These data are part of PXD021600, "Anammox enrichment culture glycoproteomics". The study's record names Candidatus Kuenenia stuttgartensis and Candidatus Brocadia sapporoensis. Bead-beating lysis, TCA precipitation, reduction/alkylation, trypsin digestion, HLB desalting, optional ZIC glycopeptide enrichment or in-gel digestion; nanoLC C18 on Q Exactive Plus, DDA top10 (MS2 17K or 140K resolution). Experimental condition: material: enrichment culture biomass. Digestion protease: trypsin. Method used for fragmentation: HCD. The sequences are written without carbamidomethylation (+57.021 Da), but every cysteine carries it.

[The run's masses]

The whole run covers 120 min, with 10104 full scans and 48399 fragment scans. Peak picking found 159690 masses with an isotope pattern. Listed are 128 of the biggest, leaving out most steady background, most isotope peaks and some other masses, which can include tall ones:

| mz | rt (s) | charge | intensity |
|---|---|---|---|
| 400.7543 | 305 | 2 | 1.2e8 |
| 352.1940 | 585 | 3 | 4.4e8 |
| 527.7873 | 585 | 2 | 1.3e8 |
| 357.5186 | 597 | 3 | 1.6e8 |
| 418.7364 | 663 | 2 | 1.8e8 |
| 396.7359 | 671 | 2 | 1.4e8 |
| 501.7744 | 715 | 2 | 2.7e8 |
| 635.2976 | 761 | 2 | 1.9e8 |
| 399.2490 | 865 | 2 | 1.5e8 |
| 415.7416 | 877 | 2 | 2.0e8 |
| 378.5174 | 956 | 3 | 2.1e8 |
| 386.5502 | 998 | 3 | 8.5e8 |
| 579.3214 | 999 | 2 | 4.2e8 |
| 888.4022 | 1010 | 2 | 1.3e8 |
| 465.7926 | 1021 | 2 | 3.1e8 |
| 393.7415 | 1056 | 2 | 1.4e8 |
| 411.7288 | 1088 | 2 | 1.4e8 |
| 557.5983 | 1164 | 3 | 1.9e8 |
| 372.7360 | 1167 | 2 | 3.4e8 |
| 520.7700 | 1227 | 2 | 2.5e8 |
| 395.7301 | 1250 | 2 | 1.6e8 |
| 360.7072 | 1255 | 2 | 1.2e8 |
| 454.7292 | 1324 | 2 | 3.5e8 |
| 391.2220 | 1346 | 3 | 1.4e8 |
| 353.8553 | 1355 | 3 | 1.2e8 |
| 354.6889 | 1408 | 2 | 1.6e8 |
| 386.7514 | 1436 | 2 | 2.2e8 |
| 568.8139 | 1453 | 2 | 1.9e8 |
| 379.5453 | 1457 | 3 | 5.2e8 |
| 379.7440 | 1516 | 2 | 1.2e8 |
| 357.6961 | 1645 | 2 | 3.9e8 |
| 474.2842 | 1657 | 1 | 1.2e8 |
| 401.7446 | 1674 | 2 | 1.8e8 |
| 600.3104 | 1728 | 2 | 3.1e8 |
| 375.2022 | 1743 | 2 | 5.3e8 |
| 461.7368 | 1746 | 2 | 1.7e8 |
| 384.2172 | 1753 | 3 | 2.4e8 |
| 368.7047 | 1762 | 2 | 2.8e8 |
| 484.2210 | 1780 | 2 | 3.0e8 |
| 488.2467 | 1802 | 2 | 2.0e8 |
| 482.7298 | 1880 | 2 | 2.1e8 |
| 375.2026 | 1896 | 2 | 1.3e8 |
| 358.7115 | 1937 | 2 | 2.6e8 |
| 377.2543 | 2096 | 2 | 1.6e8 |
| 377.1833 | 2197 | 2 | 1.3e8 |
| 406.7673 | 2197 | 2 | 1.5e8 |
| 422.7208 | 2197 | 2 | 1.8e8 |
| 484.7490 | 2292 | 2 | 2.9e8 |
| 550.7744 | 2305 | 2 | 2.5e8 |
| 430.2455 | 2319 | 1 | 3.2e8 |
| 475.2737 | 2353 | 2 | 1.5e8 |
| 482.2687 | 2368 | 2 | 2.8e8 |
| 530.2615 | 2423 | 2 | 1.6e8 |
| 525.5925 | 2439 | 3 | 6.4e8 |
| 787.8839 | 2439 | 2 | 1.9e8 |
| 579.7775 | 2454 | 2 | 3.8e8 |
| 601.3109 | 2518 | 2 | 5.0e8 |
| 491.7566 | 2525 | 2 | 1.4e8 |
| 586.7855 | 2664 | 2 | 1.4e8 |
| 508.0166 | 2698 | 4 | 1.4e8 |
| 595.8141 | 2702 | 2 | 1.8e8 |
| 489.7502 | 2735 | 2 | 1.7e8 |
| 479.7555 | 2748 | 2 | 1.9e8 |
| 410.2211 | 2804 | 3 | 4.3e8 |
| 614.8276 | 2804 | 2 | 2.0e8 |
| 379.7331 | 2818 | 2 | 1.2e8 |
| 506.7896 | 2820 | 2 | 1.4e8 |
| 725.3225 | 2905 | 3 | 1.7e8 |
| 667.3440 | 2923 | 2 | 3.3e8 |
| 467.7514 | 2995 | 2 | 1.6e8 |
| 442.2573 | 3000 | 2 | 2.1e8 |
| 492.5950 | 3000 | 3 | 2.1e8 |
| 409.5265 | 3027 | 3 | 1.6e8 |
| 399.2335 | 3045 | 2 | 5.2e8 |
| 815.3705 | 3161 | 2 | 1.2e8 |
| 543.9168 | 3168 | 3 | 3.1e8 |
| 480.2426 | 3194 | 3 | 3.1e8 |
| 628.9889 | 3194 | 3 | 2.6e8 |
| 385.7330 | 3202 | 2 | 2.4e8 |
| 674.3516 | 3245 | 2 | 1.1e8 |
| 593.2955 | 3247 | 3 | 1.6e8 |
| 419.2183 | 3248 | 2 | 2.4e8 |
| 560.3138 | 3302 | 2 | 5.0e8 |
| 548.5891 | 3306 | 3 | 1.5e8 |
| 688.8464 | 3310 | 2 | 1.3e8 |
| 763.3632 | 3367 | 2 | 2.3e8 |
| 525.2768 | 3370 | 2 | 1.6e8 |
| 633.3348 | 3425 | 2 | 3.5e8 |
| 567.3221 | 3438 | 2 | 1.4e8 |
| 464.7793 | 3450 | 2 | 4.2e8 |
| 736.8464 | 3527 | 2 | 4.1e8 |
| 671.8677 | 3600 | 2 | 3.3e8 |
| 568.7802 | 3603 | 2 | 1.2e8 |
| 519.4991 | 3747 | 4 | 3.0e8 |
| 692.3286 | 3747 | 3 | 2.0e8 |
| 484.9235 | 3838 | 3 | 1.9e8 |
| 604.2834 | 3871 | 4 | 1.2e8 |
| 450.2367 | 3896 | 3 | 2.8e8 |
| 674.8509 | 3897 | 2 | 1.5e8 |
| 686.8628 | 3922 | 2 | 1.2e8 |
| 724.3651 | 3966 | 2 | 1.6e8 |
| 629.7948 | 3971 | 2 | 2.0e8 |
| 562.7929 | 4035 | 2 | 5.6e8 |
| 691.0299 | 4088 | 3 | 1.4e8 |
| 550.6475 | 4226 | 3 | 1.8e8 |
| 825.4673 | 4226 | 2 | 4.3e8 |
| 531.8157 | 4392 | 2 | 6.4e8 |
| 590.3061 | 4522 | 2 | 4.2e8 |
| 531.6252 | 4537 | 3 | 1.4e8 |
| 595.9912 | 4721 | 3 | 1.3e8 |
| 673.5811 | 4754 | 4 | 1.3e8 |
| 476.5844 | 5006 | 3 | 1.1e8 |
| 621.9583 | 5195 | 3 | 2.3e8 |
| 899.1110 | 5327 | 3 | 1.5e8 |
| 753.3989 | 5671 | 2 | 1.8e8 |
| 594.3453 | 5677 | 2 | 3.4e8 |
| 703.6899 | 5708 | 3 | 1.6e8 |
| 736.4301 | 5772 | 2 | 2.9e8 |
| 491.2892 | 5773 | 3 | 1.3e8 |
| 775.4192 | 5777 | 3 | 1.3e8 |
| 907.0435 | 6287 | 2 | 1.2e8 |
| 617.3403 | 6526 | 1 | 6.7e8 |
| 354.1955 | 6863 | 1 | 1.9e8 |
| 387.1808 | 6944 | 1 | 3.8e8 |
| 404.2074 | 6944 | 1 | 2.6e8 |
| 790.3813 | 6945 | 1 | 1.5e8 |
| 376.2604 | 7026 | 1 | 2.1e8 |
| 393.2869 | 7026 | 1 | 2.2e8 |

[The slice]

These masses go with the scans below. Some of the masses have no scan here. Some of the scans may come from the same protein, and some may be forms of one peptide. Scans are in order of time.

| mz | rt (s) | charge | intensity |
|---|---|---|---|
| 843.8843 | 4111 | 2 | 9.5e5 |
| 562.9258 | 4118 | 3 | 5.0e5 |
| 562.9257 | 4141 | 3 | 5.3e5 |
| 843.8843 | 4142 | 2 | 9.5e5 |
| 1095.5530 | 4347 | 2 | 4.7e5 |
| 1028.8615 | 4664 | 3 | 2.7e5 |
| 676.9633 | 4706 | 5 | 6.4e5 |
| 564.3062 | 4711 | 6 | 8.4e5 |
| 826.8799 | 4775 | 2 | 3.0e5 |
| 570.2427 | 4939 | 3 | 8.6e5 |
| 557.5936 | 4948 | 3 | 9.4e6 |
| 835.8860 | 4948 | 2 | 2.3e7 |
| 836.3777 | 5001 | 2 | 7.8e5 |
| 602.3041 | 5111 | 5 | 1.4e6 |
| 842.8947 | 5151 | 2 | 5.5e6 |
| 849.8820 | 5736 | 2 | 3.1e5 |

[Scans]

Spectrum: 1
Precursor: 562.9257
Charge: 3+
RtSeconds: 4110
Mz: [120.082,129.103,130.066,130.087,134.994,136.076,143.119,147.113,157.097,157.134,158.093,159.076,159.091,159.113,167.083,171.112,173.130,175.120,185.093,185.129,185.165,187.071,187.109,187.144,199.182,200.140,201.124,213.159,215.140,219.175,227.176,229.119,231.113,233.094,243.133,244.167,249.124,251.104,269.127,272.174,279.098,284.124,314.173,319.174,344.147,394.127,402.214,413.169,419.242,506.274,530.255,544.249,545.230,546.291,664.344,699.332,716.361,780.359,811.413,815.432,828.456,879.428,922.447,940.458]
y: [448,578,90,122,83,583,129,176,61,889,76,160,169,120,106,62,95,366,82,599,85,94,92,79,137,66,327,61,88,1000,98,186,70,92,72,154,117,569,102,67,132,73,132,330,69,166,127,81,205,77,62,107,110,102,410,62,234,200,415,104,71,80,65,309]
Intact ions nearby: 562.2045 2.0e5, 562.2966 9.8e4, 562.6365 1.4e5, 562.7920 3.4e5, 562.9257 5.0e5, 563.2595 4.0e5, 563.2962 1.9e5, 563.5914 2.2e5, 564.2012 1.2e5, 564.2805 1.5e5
Explained peaks: y1-H2O 129.103; y1-NH3 130.087; Y immonium 136.076; y1 147.113; y3-H2O 2+ 157.097; y2 244.167; a2 251.104; b2 279.098; y3-NH3 314.173; internal DID 344.147; b3 394.127; y5 546.291; y7-CH4SO 716.361; y7 780.359; y8-CH4SO 815.432; y8 879.428
Assignment: DYDIDSVVSM[Oxidation]TNSPK 99%

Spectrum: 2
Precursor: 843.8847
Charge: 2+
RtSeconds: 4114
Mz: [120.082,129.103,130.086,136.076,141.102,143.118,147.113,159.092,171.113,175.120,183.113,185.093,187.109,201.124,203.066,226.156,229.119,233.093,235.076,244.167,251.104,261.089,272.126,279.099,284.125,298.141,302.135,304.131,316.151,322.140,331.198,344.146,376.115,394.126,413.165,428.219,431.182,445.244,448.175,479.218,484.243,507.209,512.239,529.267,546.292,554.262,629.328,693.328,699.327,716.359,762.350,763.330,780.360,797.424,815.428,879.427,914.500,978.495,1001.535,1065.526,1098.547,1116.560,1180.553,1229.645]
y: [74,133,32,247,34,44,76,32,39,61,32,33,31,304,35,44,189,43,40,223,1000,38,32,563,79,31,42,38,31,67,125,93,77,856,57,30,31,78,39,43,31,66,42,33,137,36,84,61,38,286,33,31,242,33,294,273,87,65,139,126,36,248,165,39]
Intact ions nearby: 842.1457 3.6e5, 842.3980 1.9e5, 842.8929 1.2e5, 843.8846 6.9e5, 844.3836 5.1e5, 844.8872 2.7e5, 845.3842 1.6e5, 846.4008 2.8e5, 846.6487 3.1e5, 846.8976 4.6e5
The same neutral mass as scan 1, at another charge and at about the same time. The peaks in common include scan 1's b2, b3, y1, y2, y5, y7 and y8.
Explained peaks: y1-H2O 129.103; y1-NH3 130.086; Y immonium 136.076; y1 147.113; internal SP 185.093; internal SV 187.109; internal DI-CO 201.124; internal DS 203.066; y2-H2O 226.156; internal DI 229.119; internal SM[Oxidation] 235.076; y2 244.167; a2 251.104; b2-H2O 261.089; b2 279.099; internal DSV-H2O 284.125; internal IDS-H2O 298.141; internal DSV 302.135; internal IDS 316.151; y3 331.198; internal DID 344.146; b3-H2O 376.115; b3 394.126; y4-NH3 428.219; internal DIDS 431.182; y4 445.244; a4 479.218; b4 507.209; y5-NH3 529.267; y5 546.292; y6-CH4SO 629.328; y6 693.328; y7-CH4SO 716.359; y7-H2O 762.350; y7-NH3 763.330; y7 780.360; y8-CH4SO 815.428; y8 879.427; y9-CH4SO 914.500; y9 978.495; y10-CH4SO 1001.535; y10 1065.526; y11-CH4SO 1116.560; y11 1180.553; y12-CH4SO 1229.645
Assignment: DYDIDSVVSM[Oxidation]TNSPK 99%

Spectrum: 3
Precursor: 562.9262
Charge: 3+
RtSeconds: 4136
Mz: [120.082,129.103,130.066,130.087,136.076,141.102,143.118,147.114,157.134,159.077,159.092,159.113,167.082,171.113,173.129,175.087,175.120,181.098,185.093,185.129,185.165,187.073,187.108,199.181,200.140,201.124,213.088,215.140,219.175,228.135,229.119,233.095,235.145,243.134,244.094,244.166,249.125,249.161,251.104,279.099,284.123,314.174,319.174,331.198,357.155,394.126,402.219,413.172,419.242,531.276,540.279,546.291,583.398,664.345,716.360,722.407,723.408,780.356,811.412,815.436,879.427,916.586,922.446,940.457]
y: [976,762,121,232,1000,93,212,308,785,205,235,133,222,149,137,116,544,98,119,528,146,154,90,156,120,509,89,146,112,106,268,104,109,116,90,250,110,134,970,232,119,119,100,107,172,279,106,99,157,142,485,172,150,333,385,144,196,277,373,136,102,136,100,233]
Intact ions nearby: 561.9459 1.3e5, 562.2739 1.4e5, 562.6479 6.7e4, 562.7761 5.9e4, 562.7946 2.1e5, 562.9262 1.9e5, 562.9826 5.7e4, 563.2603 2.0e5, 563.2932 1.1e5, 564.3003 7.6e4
The same precursor as scan 1 and at about the same time. Shared peaks include that scan's b2, b3, y1, y2, y5, y7 and y8.
Explained peaks: y1-H2O 129.103; y1-NH3 130.087; Y immonium 136.076; y1 147.114; y2 244.166; a2 251.104; b2 279.099; y3-NH3 314.174; y3 331.198; b3 394.126; y5 546.291; y7-CH4SO 716.360; y7 780.356; y8 879.427
Assignment: DYDIDSVVSM[Oxidation]TNSPK 99%

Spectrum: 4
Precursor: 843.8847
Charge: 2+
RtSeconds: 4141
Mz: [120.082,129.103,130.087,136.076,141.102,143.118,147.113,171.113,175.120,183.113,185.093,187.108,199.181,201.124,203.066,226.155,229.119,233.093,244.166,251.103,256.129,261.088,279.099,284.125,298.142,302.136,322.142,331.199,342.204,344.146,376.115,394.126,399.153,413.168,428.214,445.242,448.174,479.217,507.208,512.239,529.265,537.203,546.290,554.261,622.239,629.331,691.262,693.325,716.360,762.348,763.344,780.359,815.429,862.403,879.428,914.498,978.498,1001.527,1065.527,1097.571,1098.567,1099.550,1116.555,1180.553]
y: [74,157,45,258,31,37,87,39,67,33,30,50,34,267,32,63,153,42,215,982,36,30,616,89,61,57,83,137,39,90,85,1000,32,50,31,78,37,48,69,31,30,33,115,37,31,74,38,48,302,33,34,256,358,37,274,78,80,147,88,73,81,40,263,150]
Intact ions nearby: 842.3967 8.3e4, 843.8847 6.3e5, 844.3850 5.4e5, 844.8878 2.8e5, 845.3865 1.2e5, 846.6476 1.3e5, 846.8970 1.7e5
The same precursor as scan 2 and at about the same time. Recurring here: scan 2's y4, y5, y6, y7, y8, y9, y10 and y11.
Explained peaks: y1-H2O 129.103; y1-NH3 130.087; Y immonium 136.076; y1 147.113; internal SP 185.093; internal SV 187.108; internal DI-CO 201.124; internal DS 203.066; y2-H2O 226.155; internal DI 229.119; y2 244.166; a2 251.103; b2-H2O 261.088; b2 279.099; internal DSV-H2O 284.125; internal DSV 302.136; y3 331.199; internal DID 344.146; b3-H2O 376.115; b3 394.126; y4-NH3 428.214; y4 445.242; a4 479.217; b4 507.208; y5-NH3 529.265; y5 546.290; b5 622.239; y6-CH4SO 629.331; b6-H2O 691.262; y6 693.325; y7-CH4SO 716.360; y7-H2O 762.348; y7 780.359; y8-CH4SO 815.429; y8-NH3 862.403; y8 879.428; y9-CH4SO 914.498; y9 978.498; y10-CH4SO 1001.527; y10 1065.527; y11-CH4SO 1116.555; y11 1180.553
Assignment: DYDIDSVVSM[Oxidation]TNSPK 99%

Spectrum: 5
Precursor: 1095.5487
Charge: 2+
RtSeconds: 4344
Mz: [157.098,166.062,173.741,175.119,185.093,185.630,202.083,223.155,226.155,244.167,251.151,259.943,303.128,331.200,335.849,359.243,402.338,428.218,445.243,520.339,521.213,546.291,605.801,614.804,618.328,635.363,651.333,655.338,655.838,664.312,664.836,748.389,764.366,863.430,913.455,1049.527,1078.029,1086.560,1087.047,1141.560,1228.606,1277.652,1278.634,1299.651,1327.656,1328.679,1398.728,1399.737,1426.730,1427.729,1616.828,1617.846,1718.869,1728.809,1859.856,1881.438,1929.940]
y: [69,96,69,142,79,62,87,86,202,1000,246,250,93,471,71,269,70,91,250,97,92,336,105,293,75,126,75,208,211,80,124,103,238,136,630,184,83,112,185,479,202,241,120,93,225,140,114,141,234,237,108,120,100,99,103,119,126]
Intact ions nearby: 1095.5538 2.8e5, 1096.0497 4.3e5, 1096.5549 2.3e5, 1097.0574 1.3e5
Against scan 3, this peptide measures about 503.33 Da heavier. The peaks in common include scan 3's y2, y3 and y5.
Explained peaks: internal SP-CO 157.098; internal SP 185.093; internal NS 202.083; a2 223.155; y2-H2O 226.155; y2 244.167; b2 251.151; y3 331.200; y4-NH3 428.218; y4 445.243; b4 520.339; y5 546.291; b10-H2O 2+ 605.801; b10 2+ 614.804; b5-NH3 618.328; b5 635.363; b11-H2O 2+ 655.338; b11-H2O 2+ M+1 655.838; b13-H2O 2+ 748.389; y7 764.366; y8 863.430; b7 913.455; y10 1049.527; prec-H2O 2+ 1086.560; prec-NH3 2+ 1087.047; b9 1141.560; b10 1228.606; y12 1277.652; b11 1327.656; b12 1426.730; b12 M+1 1427.729; b15-NH3 1728.809; b17-NH3 1929.940
Assignment: IHLRDYDIDSVVSMTNSPK 99%

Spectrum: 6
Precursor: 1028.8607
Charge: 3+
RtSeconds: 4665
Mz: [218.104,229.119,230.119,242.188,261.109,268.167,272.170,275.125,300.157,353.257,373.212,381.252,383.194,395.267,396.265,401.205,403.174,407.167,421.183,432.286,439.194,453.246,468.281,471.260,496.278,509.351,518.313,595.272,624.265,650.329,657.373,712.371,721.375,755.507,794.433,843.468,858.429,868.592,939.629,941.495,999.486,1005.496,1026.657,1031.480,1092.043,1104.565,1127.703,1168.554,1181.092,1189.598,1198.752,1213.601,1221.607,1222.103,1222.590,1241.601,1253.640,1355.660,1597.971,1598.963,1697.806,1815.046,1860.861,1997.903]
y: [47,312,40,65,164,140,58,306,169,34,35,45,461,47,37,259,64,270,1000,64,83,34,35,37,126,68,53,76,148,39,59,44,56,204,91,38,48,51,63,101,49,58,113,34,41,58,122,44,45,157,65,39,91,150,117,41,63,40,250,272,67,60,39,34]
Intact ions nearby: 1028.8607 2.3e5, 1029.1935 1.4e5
Explained peaks: b2 229.119; internal PVA 268.167; b3 300.157; a4 373.212; internal PVAI 381.252; b4-H2O 383.194; internal KPVA 396.265; b4 401.205; b5-H2O 496.278; internal PVAIH 518.313; y5 650.329; y6-CH4SO 657.373; y6 721.375; y7-CH4SO 794.433; y7 858.429; y8-CH4SO 941.495; y8 1005.496; y17 2+ 1031.480; b20-H2O 2+ 1104.565; y9 1168.554; y21-CH4SO 2+ 1189.598; y21 2+ 1221.607; y21 2+ M+1 1222.103; y11-CH4SO 1355.660
Assignment: DIATIKPVAIHYGEGVNHYFHATLM[Oxidation]NR isolated at M+1 90%

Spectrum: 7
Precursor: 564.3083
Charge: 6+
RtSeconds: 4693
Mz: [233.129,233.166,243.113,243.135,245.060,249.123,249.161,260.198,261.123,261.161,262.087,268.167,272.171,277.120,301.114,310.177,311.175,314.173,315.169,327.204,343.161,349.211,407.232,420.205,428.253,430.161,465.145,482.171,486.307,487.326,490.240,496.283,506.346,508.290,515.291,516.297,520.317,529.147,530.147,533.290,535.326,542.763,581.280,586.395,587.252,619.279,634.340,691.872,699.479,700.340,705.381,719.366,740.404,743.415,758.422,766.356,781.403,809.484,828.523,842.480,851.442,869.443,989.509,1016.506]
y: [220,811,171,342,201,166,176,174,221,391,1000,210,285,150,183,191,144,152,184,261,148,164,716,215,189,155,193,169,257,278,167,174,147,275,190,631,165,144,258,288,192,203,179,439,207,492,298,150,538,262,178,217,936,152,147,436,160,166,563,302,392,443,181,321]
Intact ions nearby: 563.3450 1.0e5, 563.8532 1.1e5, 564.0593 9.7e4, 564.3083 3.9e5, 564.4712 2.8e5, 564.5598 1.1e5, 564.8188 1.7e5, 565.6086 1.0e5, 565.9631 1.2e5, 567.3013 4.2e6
Explained peaks: y3 420.205; b4 428.253; y4 533.290; y5 634.340; y6 705.381; b21 3+ 743.415; b8-NH3 809.484; y8 989.509
Assignment: LAKDIATIKPVAIHYGEGVNHYFHATLMNR isolated at M+1 55%

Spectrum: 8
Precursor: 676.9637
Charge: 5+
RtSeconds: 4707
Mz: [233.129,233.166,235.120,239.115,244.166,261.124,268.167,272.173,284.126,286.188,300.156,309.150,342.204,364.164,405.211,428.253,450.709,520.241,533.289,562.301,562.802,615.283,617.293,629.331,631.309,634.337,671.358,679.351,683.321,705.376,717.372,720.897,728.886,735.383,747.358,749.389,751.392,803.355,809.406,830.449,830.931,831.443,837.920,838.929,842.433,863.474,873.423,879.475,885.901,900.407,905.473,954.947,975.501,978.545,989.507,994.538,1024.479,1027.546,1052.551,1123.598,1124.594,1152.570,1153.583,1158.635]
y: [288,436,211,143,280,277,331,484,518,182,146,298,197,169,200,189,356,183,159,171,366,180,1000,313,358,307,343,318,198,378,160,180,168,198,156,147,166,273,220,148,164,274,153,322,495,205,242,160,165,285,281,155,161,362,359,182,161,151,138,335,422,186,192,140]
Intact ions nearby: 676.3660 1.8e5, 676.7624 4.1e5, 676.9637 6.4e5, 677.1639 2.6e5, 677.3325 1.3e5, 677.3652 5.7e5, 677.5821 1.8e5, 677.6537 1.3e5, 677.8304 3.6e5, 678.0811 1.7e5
Explained peaks: b4 428.253; y4 533.289; y5 634.337; y6 705.376; y21 3+ 809.406; y7 842.433; y15 2+ 873.423; y16 2+ 954.947; y8 989.507; y9 1152.570; y9 M+1 1153.583
Assignment: LAKDIATIKPVAIHYGEGVNHYFHATLMNR isolated at M+1 90%

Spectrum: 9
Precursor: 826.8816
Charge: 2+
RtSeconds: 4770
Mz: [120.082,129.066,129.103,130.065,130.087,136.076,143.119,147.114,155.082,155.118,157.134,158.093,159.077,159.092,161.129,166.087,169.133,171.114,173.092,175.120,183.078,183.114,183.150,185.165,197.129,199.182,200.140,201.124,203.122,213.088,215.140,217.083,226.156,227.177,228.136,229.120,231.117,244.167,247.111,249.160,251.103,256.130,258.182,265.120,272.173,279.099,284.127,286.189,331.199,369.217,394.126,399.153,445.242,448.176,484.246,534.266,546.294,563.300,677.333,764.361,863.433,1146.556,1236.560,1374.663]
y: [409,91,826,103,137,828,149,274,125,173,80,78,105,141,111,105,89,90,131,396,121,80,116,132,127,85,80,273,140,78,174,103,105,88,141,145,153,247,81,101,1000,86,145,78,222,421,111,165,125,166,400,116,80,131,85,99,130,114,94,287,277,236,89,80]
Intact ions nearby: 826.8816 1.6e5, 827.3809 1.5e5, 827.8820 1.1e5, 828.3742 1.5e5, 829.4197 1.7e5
Compared with scan 2, this peptide measures about 34.01 Da lighter. The peaks in common include that scan's b2, b3, y1, y2, y3, y4 and y5. Moved by the same mass: that scan's y11 to 1146.556.
Explained peaks: y1-H2O 129.103; y1-NH3 130.087; Y immonium 136.076; y1 147.114; y2-H2O 226.156; y2 244.167; a2 251.103; b2 279.099; internal D[Dehydrated]SV 284.127; y3 331.199; b3 394.126; y4 445.242; y5 546.294; y6 677.333; y7 764.361; y8 863.433; y11 1146.556; y13 1374.663
Assignment: DYDID[Dehydrated]SVVSMTNSPK 75%; alternatively DYDIDS[Dehydrated]VVSMTNSPK 10%
Too few site-determining ions to place the modification firmly.

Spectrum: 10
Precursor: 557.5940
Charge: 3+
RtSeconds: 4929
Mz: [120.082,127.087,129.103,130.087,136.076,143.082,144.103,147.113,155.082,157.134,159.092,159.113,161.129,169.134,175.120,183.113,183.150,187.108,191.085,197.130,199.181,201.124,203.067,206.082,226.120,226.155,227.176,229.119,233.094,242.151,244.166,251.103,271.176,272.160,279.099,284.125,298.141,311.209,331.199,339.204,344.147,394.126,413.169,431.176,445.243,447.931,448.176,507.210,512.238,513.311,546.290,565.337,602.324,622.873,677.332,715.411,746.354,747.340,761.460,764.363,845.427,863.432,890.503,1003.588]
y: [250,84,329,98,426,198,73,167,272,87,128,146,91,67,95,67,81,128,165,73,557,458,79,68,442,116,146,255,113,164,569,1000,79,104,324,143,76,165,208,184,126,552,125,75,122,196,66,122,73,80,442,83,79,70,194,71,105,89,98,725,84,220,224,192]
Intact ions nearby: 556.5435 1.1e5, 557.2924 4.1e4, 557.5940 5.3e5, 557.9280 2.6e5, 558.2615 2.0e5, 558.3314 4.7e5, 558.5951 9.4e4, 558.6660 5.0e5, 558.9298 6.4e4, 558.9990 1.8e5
Compared with scan 2, this peptide measures about 15.99 Da lighter. Shared peaks include scan 2's b2, b3, b4, y1, y2, y3, y4 and y5. Shifted by that mass: scan 2's y6 to 677.332, y7 to 764.363, y8 to 863.432.
Explained peaks: y1-H2O 129.103; y1-NH3 130.087; Y immonium 136.076; y1 147.113; internal SV-CO 159.113; internal SV 187.108; internal DI-CO 201.124; internal DS 203.067; y2-H2O 226.155; internal DI 229.119; y2 244.166; a2 251.103; b2 279.099; y3 331.199; internal DID 344.147; b3 394.126; internal DIDS 431.176; y4 445.243; b4 507.210; y5 546.290; y6 677.332; y7-H2O 746.354; y7-NH3 747.340; y7 764.363; y8-H2O 845.427; y8 863.432
Assignment: DYDIDSVVSMTNSPK 99%

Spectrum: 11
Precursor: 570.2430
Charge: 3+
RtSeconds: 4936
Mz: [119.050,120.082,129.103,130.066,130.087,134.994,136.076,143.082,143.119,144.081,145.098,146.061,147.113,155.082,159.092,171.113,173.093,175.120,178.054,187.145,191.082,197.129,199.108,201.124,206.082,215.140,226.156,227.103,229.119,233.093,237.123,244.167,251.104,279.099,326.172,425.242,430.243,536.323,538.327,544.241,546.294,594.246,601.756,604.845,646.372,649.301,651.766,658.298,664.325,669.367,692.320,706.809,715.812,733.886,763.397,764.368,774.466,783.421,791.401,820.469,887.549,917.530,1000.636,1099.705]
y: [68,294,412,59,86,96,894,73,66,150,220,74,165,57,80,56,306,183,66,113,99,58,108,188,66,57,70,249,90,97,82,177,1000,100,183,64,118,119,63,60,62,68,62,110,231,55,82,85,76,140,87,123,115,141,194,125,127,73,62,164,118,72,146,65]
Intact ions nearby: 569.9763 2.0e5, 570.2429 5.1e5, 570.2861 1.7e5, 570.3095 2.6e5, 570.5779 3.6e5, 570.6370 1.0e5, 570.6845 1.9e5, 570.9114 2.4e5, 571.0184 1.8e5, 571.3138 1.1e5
Compared with scan 10, this peptide measures about 37.95 Da heavier. The peaks in common include that scan's b2, y1, y2, y5 and y7.
Explained peaks: y1-H2O 129.103; y1-NH3 130.087; Y immonium 136.076; y1 147.113; y2-H2O 226.156; y2 244.167; a2 251.104; b2 279.099; y5 546.294; y11 2+ 601.756; y12-H2O 2+ 649.301; y12 2+ 658.298; y13-H2O 2+ 706.809; y13 2+ 715.812; y7 764.368
Assignment: DYDIDSVVSMTNSPK plus a calcium ion in place of two protons (+37.947 Da), site not determined 90%

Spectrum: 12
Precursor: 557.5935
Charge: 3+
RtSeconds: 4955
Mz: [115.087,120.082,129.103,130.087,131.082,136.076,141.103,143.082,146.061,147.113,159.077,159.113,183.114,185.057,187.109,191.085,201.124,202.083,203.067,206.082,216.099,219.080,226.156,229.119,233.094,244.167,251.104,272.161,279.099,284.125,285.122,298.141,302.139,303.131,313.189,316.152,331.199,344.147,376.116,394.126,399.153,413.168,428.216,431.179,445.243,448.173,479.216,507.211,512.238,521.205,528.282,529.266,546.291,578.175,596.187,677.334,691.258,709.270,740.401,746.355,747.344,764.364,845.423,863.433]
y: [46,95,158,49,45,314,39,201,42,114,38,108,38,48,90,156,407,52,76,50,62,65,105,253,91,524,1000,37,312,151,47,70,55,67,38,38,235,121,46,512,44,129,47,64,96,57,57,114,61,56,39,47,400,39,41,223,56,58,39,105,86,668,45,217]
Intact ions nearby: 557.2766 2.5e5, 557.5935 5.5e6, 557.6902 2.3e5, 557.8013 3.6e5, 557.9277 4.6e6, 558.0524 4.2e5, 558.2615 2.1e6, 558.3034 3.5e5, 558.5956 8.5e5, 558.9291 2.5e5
The same precursor as scan 10 and at about the same time. The peaks in common include scan 10's y1, y2, y3, y4, y5, y6, y7 and y8.
Explained peaks: y1-H2O 129.103; y1-NH3 130.087; Y immonium 136.076; y1 147.113; internal SV-CO 159.113; internal DS-H2O 185.057; internal SV 187.109; internal SM-CO 191.085; internal DI-CO 201.124; internal NS 202.083; internal DS 203.067; internal TN 216.099; internal SM 219.080; y2-H2O 226.156; internal DI 229.119; y2 244.167; a2 251.104; b2 279.099; internal DSV-H2O 284.125; internal TNS-H2O 285.122; internal IDS-H2O 298.141; internal DSV 302.139; internal TNS 303.131; y3-H2O 313.189; internal IDS 316.152; y3 331.199; internal DID 344.147; b3-H2O 376.116; b3 394.126; y4-NH3 428.216; internal DIDS 431.179; y4 445.243; a4 479.216; b4 507.211; y5-H2O 528.282; y5-NH3 529.266; y5 546.291; y6 677.334; b6-H2O 691.258; b6 709.270; y7-H2O 746.355; y7-NH3 747.344; y7 764.364; y8-H2O 845.423; y8 863.433
Assignment: DYDIDSVVSMTNSPK 99%

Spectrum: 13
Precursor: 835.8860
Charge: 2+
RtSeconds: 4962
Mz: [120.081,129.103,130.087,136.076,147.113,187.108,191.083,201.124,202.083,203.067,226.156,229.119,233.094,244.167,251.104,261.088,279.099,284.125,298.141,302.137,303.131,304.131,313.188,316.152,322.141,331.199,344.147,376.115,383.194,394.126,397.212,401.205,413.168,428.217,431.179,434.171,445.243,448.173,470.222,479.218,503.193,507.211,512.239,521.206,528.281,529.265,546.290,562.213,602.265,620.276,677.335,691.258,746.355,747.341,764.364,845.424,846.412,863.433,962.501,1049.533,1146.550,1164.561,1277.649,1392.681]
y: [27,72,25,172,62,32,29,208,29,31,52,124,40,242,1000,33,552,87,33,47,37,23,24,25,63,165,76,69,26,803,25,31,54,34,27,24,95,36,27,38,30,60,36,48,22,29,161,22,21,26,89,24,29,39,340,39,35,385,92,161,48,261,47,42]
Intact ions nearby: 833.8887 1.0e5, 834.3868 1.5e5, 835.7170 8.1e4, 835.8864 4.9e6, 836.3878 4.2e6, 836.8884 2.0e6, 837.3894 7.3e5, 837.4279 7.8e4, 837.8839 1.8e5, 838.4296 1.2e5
Same neutral mass as scan 12, at another charge and at about the same time. The peaks in common include that scan's y1, y2, y3, y4, y5, y6, y7 and y8.
Explained peaks: y1-H2O 129.103; y1-NH3 130.087; Y immonium 136.076; y1 147.113; internal SV 187.108; internal DI-CO 201.124; internal NS 202.083; internal DS 203.067; y2-H2O 226.156; internal DI 229.119; y2 244.167; a2 251.104; b2-H2O 261.088; b2 279.099; internal DSV-H2O 284.125; internal IDS-H2O 298.141; internal DSV 302.137; internal TNS 303.131; y3-H2O 313.188; internal IDS 316.152; y3 331.199; internal DID 344.147; b3-H2O 376.115; b3 394.126; internal DSVV 401.205; y4-NH3 428.217; internal DIDS 431.179; internal SMTN 434.171; y4 445.243; a4 479.218; b4 507.211; y5-H2O 528.281; y5-NH3 529.265; y5 546.290; y6 677.335; b6-H2O 691.258; y7-H2O 746.355; y7-NH3 747.341; y7 764.364; y8-H2O 845.424; y8-NH3 846.412; y8 863.433; y9 962.501; y10 1049.533; y11-H2O 1146.550; y11 1164.561; y12 1277.649; y13 1392.681
Assignment: DYDIDSVVSMTNSPK 99%

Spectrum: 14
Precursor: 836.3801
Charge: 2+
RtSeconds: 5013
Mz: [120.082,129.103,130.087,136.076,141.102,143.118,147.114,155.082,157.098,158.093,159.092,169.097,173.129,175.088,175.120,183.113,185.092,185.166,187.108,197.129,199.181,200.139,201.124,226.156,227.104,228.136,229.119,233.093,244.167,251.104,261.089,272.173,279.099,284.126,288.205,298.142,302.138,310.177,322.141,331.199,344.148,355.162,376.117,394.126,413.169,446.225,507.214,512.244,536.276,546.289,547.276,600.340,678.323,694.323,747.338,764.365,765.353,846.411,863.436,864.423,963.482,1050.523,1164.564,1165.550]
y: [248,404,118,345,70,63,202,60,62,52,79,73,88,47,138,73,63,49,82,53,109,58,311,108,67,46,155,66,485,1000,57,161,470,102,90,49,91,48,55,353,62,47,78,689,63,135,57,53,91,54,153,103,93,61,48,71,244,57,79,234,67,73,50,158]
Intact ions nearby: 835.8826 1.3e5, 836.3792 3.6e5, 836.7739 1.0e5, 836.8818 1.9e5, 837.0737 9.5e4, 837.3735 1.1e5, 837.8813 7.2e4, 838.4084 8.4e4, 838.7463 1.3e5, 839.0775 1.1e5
Against scan 10, this peptide measures about 0.99 Da heavier. Shared peaks include that scan's b2, b3, b4, y1, y2 and y3. Moved by the same mass: that scan's y4 to 446.225, y5 to 547.276, y6 to 678.323, y7 to 765.353, y8 to 864.423.
Explained peaks: y1-H2O 129.103; y1-NH3 130.087; Y immonium 136.076; y1 147.114; internal SP-CO 157.098; internal SV-H2O 169.097; internal SP 185.092; internal SV 187.108; internal DI-CO 201.124; y2-H2O 226.156; internal DI 229.119; y2 244.167; a2 251.104; b2-H2O 261.089; b2 279.099; internal DSV-H2O 284.126; internal DSV 302.138; y3 331.199; internal DID 344.148; b3-H2O 376.117; b3 394.126; y4 446.225; b4 507.214; y5 547.276; y6 678.323; y7-H2O 747.338; y7 765.353; y8-H2O 846.411; y8 864.423; y9 963.482; y10 1050.523; y11 1165.550
Assignment: DYDIDSVVSMTN[Deamidated]SPK 99%

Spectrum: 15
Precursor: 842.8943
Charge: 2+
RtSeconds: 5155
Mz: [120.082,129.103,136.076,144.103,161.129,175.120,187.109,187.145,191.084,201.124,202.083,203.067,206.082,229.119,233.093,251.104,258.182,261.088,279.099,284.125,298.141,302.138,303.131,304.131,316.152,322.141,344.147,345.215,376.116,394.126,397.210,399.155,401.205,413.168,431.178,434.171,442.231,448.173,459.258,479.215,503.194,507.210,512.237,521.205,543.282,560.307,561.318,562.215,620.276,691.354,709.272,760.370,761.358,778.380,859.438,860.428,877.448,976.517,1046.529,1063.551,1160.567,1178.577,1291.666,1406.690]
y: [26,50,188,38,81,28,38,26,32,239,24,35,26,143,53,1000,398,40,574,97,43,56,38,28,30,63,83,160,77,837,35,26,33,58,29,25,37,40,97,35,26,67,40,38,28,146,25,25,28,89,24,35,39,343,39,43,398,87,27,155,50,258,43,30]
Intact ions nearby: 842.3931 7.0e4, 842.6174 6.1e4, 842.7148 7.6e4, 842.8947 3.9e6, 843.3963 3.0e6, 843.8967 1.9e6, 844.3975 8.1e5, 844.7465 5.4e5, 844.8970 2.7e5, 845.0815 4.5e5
Explained peaks: none made
Assignment: unidentified

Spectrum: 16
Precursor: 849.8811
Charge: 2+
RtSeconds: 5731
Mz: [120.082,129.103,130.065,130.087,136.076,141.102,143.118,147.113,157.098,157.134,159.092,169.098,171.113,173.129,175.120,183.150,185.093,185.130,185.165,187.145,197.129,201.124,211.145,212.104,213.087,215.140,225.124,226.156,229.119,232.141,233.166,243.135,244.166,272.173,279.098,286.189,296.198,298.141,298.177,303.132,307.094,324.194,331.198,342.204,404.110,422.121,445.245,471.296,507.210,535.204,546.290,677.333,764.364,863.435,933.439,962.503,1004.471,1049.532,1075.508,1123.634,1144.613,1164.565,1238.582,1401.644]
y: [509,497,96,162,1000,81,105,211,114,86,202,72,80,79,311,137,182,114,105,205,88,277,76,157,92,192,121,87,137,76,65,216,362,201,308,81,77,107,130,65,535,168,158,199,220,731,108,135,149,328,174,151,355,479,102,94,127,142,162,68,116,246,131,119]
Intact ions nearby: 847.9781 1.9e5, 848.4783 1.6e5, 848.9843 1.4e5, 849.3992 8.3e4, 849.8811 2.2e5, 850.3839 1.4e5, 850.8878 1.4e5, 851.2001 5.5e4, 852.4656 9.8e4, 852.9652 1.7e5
Relative to scan 10, the neutral mass is about 27.99 Da heavier. The peaks in common include scan 10's y1, y2, y3, y4, y5, y6, y7 and y8. Shifted by that mass: that scan's b2 to 307.094, b3 to 422.121, b4 to 535.204.
Explained peaks: y1-H2O 129.103; y1-NH3 130.087; Y immonium 136.076; y1 147.113; internal SP-CO 157.098; internal SP 185.093; internal DI-CO 201.124; y2-H2O 226.156; internal DI 229.119; y2 244.166; a2 279.098; internal TNS 303.132; b2 307.094; y3 331.198; b3-H2O 404.110; b3 422.121; y4 445.245; a4 507.210; b4 535.204; y5 546.290; y6 677.333; y7 764.364; y8 863.435; y9 962.503; y10 1049.532; y11 1164.565
Assignment: [Formyl]-DYDIDSVVSMTNSPK 85%

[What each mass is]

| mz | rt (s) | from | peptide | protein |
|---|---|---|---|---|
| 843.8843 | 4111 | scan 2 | DYDIDSVVSM[Oxidation]TNSPK | narG |
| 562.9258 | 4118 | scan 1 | DYDIDSVVSM[Oxidation]TNSPK | narG |
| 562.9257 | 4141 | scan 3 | DYDIDSVVSM[Oxidation]TNSPK | narG |
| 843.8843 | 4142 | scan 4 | DYDIDSVVSM[Oxidation]TNSPK | narG |
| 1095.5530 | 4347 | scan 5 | IHLRDYDIDSVVSMTNSPK | narG |
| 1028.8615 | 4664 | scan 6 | DIATIKPVAIHYGEGVNHYFHATLM[Oxidation]NR isolated at M+1 | narG |
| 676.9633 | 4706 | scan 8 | LAKDIATIKPVAIHYGEGVNHYFHATLMNR isolated at M+1 | narG |
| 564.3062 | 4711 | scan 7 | LAKDIATIKPVAIHYGEGVNHYFHATLMNR isolated at M+1 (uncertain) | narG, if the peptide is right |
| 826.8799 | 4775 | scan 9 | DYDID[Dehydrated]SVVSMTNSPK (site uncertain) | narG |
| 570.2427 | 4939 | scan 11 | DYDIDSVVSMTNSPK, carrying a calcium ion in place of two protons (+37.947 Da) at an undetermined site | narG |
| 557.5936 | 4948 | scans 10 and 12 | DYDIDSVVSMTNSPK | narG |
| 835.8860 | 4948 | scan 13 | DYDIDSVVSMTNSPK | narG |
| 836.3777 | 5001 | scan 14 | DYDIDSVVSMTN[Deamidated]SPK | narG |
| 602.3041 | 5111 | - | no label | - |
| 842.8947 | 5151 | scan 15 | no label | - |
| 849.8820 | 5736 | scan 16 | [Formyl]-DYDIDSVVSMTNSPK | narG |

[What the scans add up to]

- Scans 1, 2, 3, 4, 5, 6, 8, 9, 10, 11, 12, 13, 14 and 16: 4 peptides of Nitrite oxidoreductase subunit A (narG, Q1PZD8, Kuenenia stuttgartiensis). These scans cover residues 487-505 and 511-540 of its 1148 residues. Scan 7 may belong here too.